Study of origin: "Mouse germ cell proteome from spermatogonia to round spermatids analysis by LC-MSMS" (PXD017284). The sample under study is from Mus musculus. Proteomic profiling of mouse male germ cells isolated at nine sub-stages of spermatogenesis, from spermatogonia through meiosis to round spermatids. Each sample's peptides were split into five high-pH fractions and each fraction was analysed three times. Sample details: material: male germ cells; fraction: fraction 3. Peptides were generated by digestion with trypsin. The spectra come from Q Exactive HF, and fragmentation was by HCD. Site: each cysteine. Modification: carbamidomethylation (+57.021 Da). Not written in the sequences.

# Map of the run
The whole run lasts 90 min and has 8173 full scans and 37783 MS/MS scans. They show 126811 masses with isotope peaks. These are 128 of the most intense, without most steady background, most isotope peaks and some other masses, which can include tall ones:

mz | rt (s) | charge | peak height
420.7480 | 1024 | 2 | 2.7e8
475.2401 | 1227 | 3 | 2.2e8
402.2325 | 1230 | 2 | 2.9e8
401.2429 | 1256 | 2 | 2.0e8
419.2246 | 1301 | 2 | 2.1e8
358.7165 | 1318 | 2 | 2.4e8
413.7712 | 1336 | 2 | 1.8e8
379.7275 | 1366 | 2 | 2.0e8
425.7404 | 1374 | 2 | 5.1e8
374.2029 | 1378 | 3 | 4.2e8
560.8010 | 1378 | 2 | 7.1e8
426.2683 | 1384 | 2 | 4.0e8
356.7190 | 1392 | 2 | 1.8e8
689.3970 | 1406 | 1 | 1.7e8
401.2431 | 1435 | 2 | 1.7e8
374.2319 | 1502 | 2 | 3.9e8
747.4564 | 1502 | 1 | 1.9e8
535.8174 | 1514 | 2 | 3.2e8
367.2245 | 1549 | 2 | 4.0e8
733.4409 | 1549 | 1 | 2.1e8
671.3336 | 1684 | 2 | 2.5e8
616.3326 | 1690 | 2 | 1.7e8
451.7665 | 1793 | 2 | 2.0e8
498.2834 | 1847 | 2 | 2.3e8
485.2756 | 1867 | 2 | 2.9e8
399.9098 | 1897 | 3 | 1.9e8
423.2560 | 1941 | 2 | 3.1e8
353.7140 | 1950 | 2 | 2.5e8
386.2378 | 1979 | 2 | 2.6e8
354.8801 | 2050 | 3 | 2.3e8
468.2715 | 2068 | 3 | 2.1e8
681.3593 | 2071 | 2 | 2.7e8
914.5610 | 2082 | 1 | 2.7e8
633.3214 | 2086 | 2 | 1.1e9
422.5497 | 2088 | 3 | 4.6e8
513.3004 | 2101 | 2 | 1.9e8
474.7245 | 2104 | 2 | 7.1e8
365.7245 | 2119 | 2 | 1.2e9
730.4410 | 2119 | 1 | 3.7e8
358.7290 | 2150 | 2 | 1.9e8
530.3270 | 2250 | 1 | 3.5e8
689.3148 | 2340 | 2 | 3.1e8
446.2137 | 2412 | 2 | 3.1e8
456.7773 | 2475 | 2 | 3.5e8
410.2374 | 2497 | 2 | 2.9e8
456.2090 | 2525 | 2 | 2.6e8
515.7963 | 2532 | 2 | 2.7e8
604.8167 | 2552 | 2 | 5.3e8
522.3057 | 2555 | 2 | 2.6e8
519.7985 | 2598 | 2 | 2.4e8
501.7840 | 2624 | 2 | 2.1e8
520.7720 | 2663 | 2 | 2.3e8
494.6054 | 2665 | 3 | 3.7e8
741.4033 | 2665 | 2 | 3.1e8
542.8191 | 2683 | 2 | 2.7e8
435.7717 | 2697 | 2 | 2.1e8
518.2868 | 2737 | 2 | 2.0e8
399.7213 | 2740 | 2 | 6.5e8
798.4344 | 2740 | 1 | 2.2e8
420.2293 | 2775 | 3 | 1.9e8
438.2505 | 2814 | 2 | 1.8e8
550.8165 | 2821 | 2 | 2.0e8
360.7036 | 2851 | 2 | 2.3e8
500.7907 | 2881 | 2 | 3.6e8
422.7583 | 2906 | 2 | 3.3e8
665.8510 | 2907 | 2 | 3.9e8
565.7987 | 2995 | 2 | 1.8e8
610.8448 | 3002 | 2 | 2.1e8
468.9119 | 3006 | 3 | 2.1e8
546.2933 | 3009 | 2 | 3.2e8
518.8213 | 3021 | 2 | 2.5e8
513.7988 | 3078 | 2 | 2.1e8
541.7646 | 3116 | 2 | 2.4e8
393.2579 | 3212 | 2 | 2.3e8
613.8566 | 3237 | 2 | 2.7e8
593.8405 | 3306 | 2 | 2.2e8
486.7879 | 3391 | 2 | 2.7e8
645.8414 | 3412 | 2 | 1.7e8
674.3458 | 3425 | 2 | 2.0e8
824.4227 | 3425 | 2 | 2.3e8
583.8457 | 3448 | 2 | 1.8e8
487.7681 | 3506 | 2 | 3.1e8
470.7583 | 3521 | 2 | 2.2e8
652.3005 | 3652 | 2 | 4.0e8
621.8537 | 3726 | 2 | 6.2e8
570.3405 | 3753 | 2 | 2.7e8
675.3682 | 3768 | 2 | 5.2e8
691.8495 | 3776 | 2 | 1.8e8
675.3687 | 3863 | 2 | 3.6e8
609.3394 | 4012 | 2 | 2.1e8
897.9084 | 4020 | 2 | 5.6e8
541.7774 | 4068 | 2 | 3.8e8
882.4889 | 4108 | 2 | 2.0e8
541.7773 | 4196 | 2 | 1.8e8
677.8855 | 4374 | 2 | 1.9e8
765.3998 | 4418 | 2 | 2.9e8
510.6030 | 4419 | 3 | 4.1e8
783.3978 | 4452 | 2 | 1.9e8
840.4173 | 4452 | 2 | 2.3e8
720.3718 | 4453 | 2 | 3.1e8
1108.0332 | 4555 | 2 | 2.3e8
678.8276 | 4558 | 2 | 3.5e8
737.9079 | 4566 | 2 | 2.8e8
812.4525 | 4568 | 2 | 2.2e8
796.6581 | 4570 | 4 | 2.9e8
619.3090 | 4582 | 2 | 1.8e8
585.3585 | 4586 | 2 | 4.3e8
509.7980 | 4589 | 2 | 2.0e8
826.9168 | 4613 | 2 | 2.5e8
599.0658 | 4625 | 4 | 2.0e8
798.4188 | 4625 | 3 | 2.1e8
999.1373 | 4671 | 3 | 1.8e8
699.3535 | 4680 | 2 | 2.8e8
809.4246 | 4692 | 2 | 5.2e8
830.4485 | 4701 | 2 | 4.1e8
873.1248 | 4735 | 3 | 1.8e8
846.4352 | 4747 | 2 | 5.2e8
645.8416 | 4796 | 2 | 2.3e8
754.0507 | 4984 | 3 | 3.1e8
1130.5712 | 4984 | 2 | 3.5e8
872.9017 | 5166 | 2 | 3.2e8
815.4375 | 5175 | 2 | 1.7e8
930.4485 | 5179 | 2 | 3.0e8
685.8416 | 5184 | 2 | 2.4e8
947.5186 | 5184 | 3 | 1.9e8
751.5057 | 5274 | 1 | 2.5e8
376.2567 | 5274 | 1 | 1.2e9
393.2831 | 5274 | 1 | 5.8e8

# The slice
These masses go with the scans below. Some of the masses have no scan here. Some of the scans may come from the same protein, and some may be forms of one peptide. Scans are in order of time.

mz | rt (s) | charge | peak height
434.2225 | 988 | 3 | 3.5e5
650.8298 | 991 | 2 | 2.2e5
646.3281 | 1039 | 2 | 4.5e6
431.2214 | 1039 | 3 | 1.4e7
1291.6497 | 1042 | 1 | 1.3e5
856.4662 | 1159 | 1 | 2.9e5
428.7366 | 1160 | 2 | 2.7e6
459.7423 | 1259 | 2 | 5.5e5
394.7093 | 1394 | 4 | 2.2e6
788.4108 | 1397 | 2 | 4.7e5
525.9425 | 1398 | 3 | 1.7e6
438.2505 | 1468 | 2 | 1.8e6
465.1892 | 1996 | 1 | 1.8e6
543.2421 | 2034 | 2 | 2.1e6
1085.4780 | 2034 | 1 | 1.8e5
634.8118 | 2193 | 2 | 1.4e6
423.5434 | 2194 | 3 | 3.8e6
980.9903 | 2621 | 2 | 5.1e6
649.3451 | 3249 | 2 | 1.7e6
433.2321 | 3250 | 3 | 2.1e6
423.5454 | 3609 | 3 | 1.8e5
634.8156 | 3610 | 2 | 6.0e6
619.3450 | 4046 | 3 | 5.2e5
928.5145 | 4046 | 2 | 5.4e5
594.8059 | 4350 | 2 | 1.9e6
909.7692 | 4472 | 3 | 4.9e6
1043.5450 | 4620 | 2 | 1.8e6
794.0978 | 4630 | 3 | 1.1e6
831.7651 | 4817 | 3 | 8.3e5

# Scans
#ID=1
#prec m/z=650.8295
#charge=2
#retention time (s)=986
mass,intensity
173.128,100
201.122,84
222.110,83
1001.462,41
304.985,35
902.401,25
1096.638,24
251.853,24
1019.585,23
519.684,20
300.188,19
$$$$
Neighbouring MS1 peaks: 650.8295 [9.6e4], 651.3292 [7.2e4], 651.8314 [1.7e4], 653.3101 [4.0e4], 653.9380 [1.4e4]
Fragment assignments:
902.401	y8
1001.462	y9 +V
201.122	b2 +SL
300.188	b3 +V
173.128	a2
Possible peptides: {"SLVVSNHNSTSR": "probable"}
Protein: Nibrin (Nbn, Q9R207)

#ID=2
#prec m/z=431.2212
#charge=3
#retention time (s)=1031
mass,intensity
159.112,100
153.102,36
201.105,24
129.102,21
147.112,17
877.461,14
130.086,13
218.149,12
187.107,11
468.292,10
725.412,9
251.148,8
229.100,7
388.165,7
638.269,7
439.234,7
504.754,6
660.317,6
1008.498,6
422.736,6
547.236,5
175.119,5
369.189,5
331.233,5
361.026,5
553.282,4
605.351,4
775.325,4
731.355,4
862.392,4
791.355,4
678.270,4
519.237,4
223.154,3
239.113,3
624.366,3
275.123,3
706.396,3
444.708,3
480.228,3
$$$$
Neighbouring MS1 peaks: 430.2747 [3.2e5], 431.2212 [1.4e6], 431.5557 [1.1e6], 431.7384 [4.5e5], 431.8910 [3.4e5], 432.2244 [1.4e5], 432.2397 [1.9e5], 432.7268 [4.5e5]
Fragment assignments:
147.112	y1 +K
218.149	y2 +A
331.233	y3 +L
468.292	y4 +H
605.351	y5 +H
706.396	y6 +T
877.461	y8 +GN
439.234	y8++
1008.498	y9 +M
504.754	y9++
553.282	y10++ +P
369.189	y10+++
187.107	b2 +SV
129.102	y1-H2O
130.086	y1-NH3
159.112	a2
201.105	internal-PM-CO
223.154	internal-HL-CO
229.100	internal-PM
239.113	internal-TH
251.148	internal-HL
275.123	internal-HH
638.269	internal-PMGNTH
Possible peptides: {"SVPMGNTHHLAK": "confident"}
Protein: Importin-4 (Ipo4, Q8VI75)

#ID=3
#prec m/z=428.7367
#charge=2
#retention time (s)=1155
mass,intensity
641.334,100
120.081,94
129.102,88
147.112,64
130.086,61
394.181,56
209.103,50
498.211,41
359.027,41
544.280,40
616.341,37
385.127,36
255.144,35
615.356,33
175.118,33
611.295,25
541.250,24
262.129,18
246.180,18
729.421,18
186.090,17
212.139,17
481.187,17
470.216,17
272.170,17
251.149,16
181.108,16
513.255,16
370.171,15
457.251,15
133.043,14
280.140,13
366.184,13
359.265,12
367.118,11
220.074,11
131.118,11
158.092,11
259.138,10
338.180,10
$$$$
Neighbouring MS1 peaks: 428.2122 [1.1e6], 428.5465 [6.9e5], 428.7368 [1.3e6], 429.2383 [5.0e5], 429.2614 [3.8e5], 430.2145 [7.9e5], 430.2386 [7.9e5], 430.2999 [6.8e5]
Fragment assignments:
147.112	y1 +K
246.180	y2 +V
359.265	y3 +L
385.127	b3 +CSH
498.211	b4 +L
611.295	b5 +L
129.102	y1-H2O
130.086	y1-NH3
367.118	b3-H2O
133.043	a1
220.074	a2
470.216	a4
338.180	internal-SHL
Possible peptides: {"CSHLLVK": "confident"}
Protein: Peptidyl-prolyl cis-trans isomerase NIMA-interacting 1 (Pin1, Q9QUR7)

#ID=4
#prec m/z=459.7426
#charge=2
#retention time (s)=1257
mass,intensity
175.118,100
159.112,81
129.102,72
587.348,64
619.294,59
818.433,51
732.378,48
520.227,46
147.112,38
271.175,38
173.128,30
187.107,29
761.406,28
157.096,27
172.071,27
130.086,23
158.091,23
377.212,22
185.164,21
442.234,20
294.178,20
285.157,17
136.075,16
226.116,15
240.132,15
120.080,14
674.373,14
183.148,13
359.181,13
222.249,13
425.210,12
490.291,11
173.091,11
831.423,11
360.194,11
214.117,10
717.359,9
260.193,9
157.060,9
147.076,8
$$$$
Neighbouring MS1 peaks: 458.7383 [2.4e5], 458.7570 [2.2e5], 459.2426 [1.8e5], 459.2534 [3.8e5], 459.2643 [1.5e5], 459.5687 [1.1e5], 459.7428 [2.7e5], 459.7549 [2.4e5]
Fragment assignments:
175.118	y1 +R
360.194	y3 +QG
520.227	y4 +C
619.294	y5 +V
732.378	y6 +I
187.107	b2 +SV
158.091	y1-NH3
159.112	a2
Possible peptides: {"SVIVCQGR": "confident"}
Protein: Zinc finger and BTB domain containing 21 (Zbtb21, E9Q444)
Probable second peptide in the scan: VGSSPITTR (2+, m/z 459.25): b2 157.096, y3 377.212, y4 490.291, y5 587.348, y7 761.406, y8 818.433

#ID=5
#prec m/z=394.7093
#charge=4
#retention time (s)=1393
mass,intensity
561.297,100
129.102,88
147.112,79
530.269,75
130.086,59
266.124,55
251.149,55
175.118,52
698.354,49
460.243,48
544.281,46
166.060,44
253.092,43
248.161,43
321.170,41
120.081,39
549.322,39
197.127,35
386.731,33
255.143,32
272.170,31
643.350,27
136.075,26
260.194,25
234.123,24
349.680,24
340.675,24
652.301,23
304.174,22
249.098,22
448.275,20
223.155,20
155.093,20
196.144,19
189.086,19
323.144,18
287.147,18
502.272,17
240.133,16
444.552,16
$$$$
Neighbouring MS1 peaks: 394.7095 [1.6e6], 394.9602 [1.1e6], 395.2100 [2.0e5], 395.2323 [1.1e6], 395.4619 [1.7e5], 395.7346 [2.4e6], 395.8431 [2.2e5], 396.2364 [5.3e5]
Fragment assignments:
175.118	y1 +R
272.170	y2 +P
561.297	y5 +TST
698.354	y6 +H
349.680	y6++
240.133	b4++
255.143	y2-NH3
340.675	y6-H2O++
Possible peptides: {"LIHDTANIHTSTPR": "probable"}
Protein: WD repeat-containing protein 47 (Wdr47, Q8CGF6)

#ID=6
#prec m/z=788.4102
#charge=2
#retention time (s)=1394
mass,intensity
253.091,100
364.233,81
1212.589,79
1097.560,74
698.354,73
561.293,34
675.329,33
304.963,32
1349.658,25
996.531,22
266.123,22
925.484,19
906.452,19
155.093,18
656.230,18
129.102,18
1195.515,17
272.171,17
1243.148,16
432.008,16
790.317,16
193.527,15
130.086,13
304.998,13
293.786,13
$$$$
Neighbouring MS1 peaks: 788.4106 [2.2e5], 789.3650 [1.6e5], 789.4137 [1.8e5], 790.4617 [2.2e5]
Same neutral mass as scan 5, in a different charge state and at about the same time. Shared peaks include scan 5's y2, y5 and y6.
Fragment assignments:
272.171	y2 +PR
561.293	y5 +TST
698.354	y6 +H
925.484	y8 +NI
996.531	y9 +A
1097.560	y10 +T
1212.589	y11 +D
1349.658	y12 +H
675.329	y12++
364.233	b3 +LIH
253.091	internal-HD
Possible peptides: {"LIHDTANIHTSTPR": "confident"}
Protein: WD repeat-containing protein 47 (Wdr47, Q8CGF6)

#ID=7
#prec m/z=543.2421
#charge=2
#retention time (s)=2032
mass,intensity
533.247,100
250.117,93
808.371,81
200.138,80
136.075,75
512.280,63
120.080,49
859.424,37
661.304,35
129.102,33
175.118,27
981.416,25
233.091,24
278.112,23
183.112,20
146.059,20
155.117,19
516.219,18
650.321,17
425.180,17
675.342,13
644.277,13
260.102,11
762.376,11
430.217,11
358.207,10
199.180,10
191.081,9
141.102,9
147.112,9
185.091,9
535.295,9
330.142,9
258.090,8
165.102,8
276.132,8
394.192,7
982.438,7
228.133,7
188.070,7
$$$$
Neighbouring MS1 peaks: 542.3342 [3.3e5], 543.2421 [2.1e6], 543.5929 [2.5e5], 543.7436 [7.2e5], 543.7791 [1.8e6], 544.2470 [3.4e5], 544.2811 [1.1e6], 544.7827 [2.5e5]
Fragment assignments:
175.118	y1 +R
533.247	y4 +PCT
661.304	y5 +Q
808.371	y6 +F
278.112	b2 +NY
425.180	b3 +F
516.219	y4-NH3
644.277	y5-NH3
260.102	b2-H2O
250.117	a2
258.090	internal-PC
276.132	internal-FQ
120.080	imm. F
136.075	imm. Y
Possible peptides: {"NYFQPCTR": "confident"}
Protein: Nibrin (Nbn, Q9R207)
Probable second peptide in the scan: NLPSYPGPNK (2+, m/z 543.78): y1 147.112, b2 228.133, y3 358.207, y5 512.280, y6 675.342, y7 762.376, y8 859.424

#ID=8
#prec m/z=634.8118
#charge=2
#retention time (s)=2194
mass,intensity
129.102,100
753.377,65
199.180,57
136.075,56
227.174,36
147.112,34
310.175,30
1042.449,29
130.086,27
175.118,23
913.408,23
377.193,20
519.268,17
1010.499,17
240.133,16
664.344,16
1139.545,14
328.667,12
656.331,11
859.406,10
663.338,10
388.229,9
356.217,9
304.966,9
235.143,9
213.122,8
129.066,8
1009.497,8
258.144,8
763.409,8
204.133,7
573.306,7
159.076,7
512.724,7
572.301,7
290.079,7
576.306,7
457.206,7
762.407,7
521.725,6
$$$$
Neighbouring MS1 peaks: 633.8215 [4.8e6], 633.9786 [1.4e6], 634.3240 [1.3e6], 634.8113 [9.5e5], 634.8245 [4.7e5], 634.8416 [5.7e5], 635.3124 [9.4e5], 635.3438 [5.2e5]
Fragment assignments:
175.118	y1 +R
388.229	y3 +NV
519.268	y4 +M
656.331	y5 +H
328.667	y5++
753.377	y6 +P
377.193	y6++
913.408	y7 +C
457.206	y7++
1042.449	y8 +E
521.725	y8++
227.174	b2 +LL
356.217	b3 +E
512.724	y8-H2O++
199.180	a2
290.079	internal-EC
Possible peptides: {"LLECPHMNVR": "confident"}
Protein: Importin-4 (Ipo4, Q8VI75)

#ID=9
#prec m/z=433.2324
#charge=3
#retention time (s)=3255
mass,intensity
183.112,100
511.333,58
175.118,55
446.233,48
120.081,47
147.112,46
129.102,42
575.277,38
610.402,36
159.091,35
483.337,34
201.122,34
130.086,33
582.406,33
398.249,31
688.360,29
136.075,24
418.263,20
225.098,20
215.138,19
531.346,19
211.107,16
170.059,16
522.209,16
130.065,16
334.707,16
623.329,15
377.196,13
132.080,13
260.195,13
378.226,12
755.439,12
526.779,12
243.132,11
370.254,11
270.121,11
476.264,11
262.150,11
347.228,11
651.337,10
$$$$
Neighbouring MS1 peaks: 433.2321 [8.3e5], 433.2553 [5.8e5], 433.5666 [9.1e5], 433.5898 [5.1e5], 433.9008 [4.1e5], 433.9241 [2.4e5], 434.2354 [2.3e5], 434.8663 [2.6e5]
Fragment assignments:
147.112	y1 +K
260.195	y2 +L
347.228	y3 +S
418.263	y4 +A
531.346	y5 +L
334.707	y6++ +H
755.439	y7 +S
378.226	y7++
129.102	y1-H2O
130.086	y1-NH3
526.779	y9-NH3++
211.107	b2-H2O
201.122	a2
159.091	imm. W
Possible peptides: {"EVQWSHLASLK": "confident"}
Protein: Mitogen-activated protein kinase kinase kinase kinase 4 (Map4k4, P97820)
Probable second peptide in the scan: RGALIVLEGVDR (3+, m/z 433.26): y1 175.118, b4 398.249, y4 446.233, b5 511.333, y5 575.277, b6 610.402, y6 688.360

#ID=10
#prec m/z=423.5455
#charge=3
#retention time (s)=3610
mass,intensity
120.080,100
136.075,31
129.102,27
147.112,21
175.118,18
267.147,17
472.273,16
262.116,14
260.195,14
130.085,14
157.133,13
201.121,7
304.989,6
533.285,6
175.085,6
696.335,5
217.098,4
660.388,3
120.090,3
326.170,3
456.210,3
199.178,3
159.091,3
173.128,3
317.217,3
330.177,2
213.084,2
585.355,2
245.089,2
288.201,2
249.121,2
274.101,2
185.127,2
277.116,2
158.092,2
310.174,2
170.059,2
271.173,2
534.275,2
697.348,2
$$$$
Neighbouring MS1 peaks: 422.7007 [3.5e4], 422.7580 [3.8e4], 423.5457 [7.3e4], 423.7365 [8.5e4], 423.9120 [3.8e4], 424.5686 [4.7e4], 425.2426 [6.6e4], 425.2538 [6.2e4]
Fragment assignments:
175.118	y1 +R
288.201	y2 +L
533.285	y4 +NM
267.147	y4++
696.335	y5 +Y
201.121	b2 +VT
158.092	y1-NH3
271.173	y2-NH3
456.210	b5-H2O
173.128	a2
274.101	internal-TGD
136.075	imm. Y
Possible peptides: {"VTGDTVYNMLR": "probable"}
Protein: Spliceosome-associated protein CWC27 homolog (Cwc27, Q3TKY6)

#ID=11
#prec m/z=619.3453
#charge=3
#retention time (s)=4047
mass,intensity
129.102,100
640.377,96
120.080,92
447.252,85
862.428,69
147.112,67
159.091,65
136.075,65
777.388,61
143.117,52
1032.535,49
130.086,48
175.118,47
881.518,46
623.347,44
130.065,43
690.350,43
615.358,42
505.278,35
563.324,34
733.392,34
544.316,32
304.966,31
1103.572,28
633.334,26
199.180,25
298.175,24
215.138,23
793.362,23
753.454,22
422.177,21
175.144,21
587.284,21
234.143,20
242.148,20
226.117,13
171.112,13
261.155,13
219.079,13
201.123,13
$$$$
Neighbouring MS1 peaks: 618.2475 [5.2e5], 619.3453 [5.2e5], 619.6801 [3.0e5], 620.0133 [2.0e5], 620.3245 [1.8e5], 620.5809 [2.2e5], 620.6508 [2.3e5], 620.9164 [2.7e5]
Fragment assignments:
147.112	y1 +K
505.278	y4 +NMI
733.392	y6 +EV
862.428	y7 +E
1032.535	y9 +GI
1103.572	y10 +A
640.377	b6
753.454	b7 +I
881.518	b9 +AG
129.102	y1-H2O
130.086	y1-NH3
623.347	b6-NH3
242.148	internal-IAG
Possible peptides: {"KLAVNNIAGIEEVNMIK": "confident"}
Protein: Transcription factor BTF3 homolog 4 (Btf3l4, Q9CQH7)

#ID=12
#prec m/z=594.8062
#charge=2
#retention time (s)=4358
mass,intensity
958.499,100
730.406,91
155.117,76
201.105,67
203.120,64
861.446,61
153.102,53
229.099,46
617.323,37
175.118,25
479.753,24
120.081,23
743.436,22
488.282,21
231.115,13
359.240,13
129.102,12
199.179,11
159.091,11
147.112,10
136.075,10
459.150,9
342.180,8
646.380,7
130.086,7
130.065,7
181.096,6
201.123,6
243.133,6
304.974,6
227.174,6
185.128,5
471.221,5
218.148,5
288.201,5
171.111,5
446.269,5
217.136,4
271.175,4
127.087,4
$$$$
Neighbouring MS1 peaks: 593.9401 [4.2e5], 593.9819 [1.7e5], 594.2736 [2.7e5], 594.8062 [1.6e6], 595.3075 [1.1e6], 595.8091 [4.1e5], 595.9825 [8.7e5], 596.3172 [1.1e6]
Fragment assignments:
175.118	y1 +R
288.201	y2 +L
359.240	y3 +A
488.282	y4 +E
617.323	y5 +E
730.406	y6 +L
861.446	y7 +M
958.499	y8 +P
479.753	y8++
231.115	b2 +VM
271.175	y2-NH3
203.120	a2
185.128	internal-AL
201.105	internal-MP-CO
229.099	internal-MP
243.133	internal-LE
Possible peptides: {"VMPMLEEALR": "confident"}
Protein: Importin-4 (Ipo4, Q8VI75)

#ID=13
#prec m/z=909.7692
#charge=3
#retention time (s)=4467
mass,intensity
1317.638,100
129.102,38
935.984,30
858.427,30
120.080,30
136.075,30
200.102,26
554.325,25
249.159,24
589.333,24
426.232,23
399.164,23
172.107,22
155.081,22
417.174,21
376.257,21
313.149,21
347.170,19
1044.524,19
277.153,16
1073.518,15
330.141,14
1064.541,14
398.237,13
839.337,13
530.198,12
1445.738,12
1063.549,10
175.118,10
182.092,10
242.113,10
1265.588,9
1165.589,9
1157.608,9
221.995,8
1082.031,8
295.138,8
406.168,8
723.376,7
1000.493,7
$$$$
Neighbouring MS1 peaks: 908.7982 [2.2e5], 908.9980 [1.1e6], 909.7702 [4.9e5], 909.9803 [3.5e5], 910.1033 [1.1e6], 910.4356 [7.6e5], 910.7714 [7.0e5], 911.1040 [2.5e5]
Fragment assignments:
175.118	y1 +R
589.333	y5
858.427	y8 +PGD
1073.518	y11 +GGT
1317.638	y13 +PF
1445.738	y14 +K
723.376	y14++
935.984	y19++
1000.493	y20++ +E
1082.031	y21++ +Y
200.102	b2 +QA
347.170	b3 +F
182.092	b2-H2O
330.141	b3-NH3
417.174	b4-NH3
839.337	b7-H2O
172.107	a2
155.081	internal-PG
242.113	internal-PGS
313.149	internal-PGSA
426.232	internal-PGSAL
554.325	internal-PGSALK
120.080	imm. F
136.075	imm. Y
Possible peptides: {"QAFSMYEPGSALKPFGGTPGDELATR": "probable"}
Protein: ARF GTPase-activating protein GIT1 (Git1, Q68FF6)

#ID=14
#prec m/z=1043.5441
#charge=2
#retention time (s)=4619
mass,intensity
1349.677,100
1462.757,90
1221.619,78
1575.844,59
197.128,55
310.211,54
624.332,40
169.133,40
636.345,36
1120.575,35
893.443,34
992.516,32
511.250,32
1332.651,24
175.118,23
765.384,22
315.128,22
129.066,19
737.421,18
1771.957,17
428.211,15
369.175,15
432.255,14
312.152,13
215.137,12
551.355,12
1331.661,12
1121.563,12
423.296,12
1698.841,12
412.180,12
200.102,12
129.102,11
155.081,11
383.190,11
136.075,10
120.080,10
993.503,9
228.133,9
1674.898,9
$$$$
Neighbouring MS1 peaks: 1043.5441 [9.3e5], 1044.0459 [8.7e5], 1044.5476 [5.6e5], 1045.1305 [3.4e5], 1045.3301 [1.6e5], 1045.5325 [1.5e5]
Fragment assignments:
175.118	y1 +R
432.255	y4 +GSL
636.345	y6 +GF
765.384	y7 +E
893.443	y8 +Q
992.516	y9 +V
1120.575	y10 +Q
1221.619	y11 +T
1349.677	y12 +Q
1462.757	y13 +L
1575.844	y14 +L
1674.898	y15 +V
1771.957	y16 +P
129.066	b2 +GA
200.102	b3 +A
315.128	b4 +D
412.180	b5 +P
511.250	b6 +V
624.332	b7 +L
737.421	b8 +L
1331.661	y12-H2O
1332.651	y12-NH3
169.133	internal-PV-CO
197.128	internal-PV
228.133	internal-QV
310.211	internal-PVL
312.152	internal-DPV
383.190	internal-ADPV
423.296	internal-PVLL
551.355	internal-PVLLQ
120.080	imm. F
Possible peptides: {"GAADPVLLQTQVQEGFGSLR": "confident"}
Protein: SAC3 domain-containing protein 1 (Sac3d1, A6H687)

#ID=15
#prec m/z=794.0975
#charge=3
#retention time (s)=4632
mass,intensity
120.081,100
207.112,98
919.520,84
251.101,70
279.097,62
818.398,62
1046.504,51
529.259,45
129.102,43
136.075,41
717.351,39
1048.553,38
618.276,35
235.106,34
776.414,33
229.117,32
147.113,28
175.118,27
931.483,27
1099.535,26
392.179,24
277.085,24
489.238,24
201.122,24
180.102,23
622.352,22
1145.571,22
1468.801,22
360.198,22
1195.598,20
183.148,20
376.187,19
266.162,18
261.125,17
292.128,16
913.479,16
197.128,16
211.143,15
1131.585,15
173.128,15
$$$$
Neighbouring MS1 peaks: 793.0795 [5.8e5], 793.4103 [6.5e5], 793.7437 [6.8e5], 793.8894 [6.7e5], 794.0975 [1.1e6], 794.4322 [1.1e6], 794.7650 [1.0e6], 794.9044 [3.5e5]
Fragment assignments:
175.118	y1 +R
360.198	y3 +GQ
489.238	y4 +E
618.276	y5 +E
717.351	y6 +V
818.398	y7 +T
931.483	y8 +L
1046.504	y9 +D
1145.571	y10 +V
1468.801	y13 +PLL
235.106	b2 +SF
292.128	b3 +G
913.479	y8-H2O
207.112	a2
173.128	internal-TV-CO
183.148	internal-PL-CO
201.122	internal-TV
211.143	internal-PL
229.117	internal-DL
266.162	internal-HK
120.081	imm. F
Possible peptides: {"SFGELLHKPLLVDLTVEEGQR": "confident"}
Protein: Mitogen-activated protein kinase kinase kinase kinase 4 (Map4k4, P97820)

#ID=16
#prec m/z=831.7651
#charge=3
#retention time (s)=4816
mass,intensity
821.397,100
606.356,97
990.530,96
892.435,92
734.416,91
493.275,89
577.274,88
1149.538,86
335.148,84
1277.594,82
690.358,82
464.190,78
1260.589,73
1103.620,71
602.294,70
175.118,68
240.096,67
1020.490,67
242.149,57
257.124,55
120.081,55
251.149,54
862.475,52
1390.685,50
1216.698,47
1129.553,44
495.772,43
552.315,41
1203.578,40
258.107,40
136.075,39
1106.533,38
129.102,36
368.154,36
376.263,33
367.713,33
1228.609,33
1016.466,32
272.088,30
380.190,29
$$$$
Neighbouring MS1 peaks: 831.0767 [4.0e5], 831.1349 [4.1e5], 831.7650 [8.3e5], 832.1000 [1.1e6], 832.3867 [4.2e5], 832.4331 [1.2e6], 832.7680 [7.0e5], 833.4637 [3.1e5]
Fragment assignments:
175.118	y1 +R
335.148	y2 +C
464.190	y3 +E
577.274	y4 +L
690.358	y5 +L
821.397	y6 +M
892.435	y7 +A
1020.490	y8 +Q
1149.538	y9 +E
1277.594	y10 +Q
1390.685	y11 +L
251.149	b2 +HL
380.190	b3 +E
493.275	b4 +I
606.356	b5 +L
734.416	b6 +Q
367.713	b6++
862.475	b7 +Q
990.530	b8 +Q
495.772	b8++
1103.620	b9 +L
552.315	b9++
1216.698	b10 +L
240.096	internal-QE-H2O
242.149	internal-LQ
257.124	internal-QQ
258.107	internal-QE
Possible peptides: {"HLEILQQQLLQEQAMLLECR": "confident"}
Protein: a variant or close relative of Mitogen-activated protein kinase kinase kinase kinase 4 (Map4k4, P97820)

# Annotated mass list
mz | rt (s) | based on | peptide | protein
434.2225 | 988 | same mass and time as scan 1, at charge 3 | SLVVSNHNSTSR | Nbn
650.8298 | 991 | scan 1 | SLVVSNHNSTSR | Nbn
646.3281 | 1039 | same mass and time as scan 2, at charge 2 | SVPMGNTHHLAK | Ipo4
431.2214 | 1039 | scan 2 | SVPMGNTHHLAK | Ipo4
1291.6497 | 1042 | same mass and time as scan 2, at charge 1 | SVPMGNTHHLAK | Ipo4
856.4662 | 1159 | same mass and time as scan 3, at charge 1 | CSHLLVK | Pin1
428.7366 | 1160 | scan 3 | CSHLLVK | Pin1
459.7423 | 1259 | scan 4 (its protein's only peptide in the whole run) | SVIVCQGR | Zbtb21 (rests on one peptide)
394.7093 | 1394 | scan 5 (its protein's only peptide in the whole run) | LIHDTANIHTSTPR | Wdr47 (rests on one peptide)
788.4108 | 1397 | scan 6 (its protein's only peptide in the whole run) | LIHDTANIHTSTPR | Wdr47 (rests on one peptide)
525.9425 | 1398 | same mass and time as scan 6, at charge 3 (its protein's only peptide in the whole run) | LIHDTANIHTSTPR | Wdr47 (rests on one peptide)
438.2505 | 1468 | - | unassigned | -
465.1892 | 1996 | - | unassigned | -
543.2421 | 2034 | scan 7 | NYFQPCTR | Nbn
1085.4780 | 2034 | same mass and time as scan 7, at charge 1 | NYFQPCTR | Nbn
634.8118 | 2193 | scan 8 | LLECPHMNVR | Ipo4
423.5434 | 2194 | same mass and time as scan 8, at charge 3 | LLECPHMNVR | Ipo4
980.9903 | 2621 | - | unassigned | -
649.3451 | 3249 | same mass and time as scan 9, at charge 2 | EVQWSHLASLK | Map4k4
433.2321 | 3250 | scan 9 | EVQWSHLASLK | Map4k4
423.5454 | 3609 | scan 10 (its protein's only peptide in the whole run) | VTGDTVYNMLR | Cwc27 (rests on one peptide)
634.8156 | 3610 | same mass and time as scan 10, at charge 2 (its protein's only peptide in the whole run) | VTGDTVYNMLR | Cwc27 (rests on one peptide)
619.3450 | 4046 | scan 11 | KLAVNNIAGIEEVNMIK | Btf3l4
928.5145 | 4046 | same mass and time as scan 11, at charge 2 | KLAVNNIAGIEEVNMIK | Btf3l4
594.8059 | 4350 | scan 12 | VMPMLEEALR | Ipo4
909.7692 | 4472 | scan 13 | QAFSMYEPGSALKPFGGTPGDELATR | Git1
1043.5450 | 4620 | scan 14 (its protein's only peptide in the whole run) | GAADPVLLQTQVQEGFGSLR | Sac3d1 (rests on one peptide)
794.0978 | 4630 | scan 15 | SFGELLHKPLLVDLTVEEGQR | Map4k4
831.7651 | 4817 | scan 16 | HLEILQQQLLQEQAMLLECR | a variant or close relative of Map4k4

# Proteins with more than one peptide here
- Scans 1 and 7: 2 peptides of Nibrin (Nbn, Q9R207). These scans cover residues 457-464 and 659-670 of its 751 residues.
- Scans 2, 8 and 12: 3 peptides of Importin-4 (Ipo4, Q8VI75). These scans cover residues 353-362, 446-457 and 706-715 of its 1082 residues.
- Scans 9, 15 and 16: 3 peptides of Mitogen-activated protein kinase kinase kinase kinase 4 (Map4k4, P97820) or of its close relatives.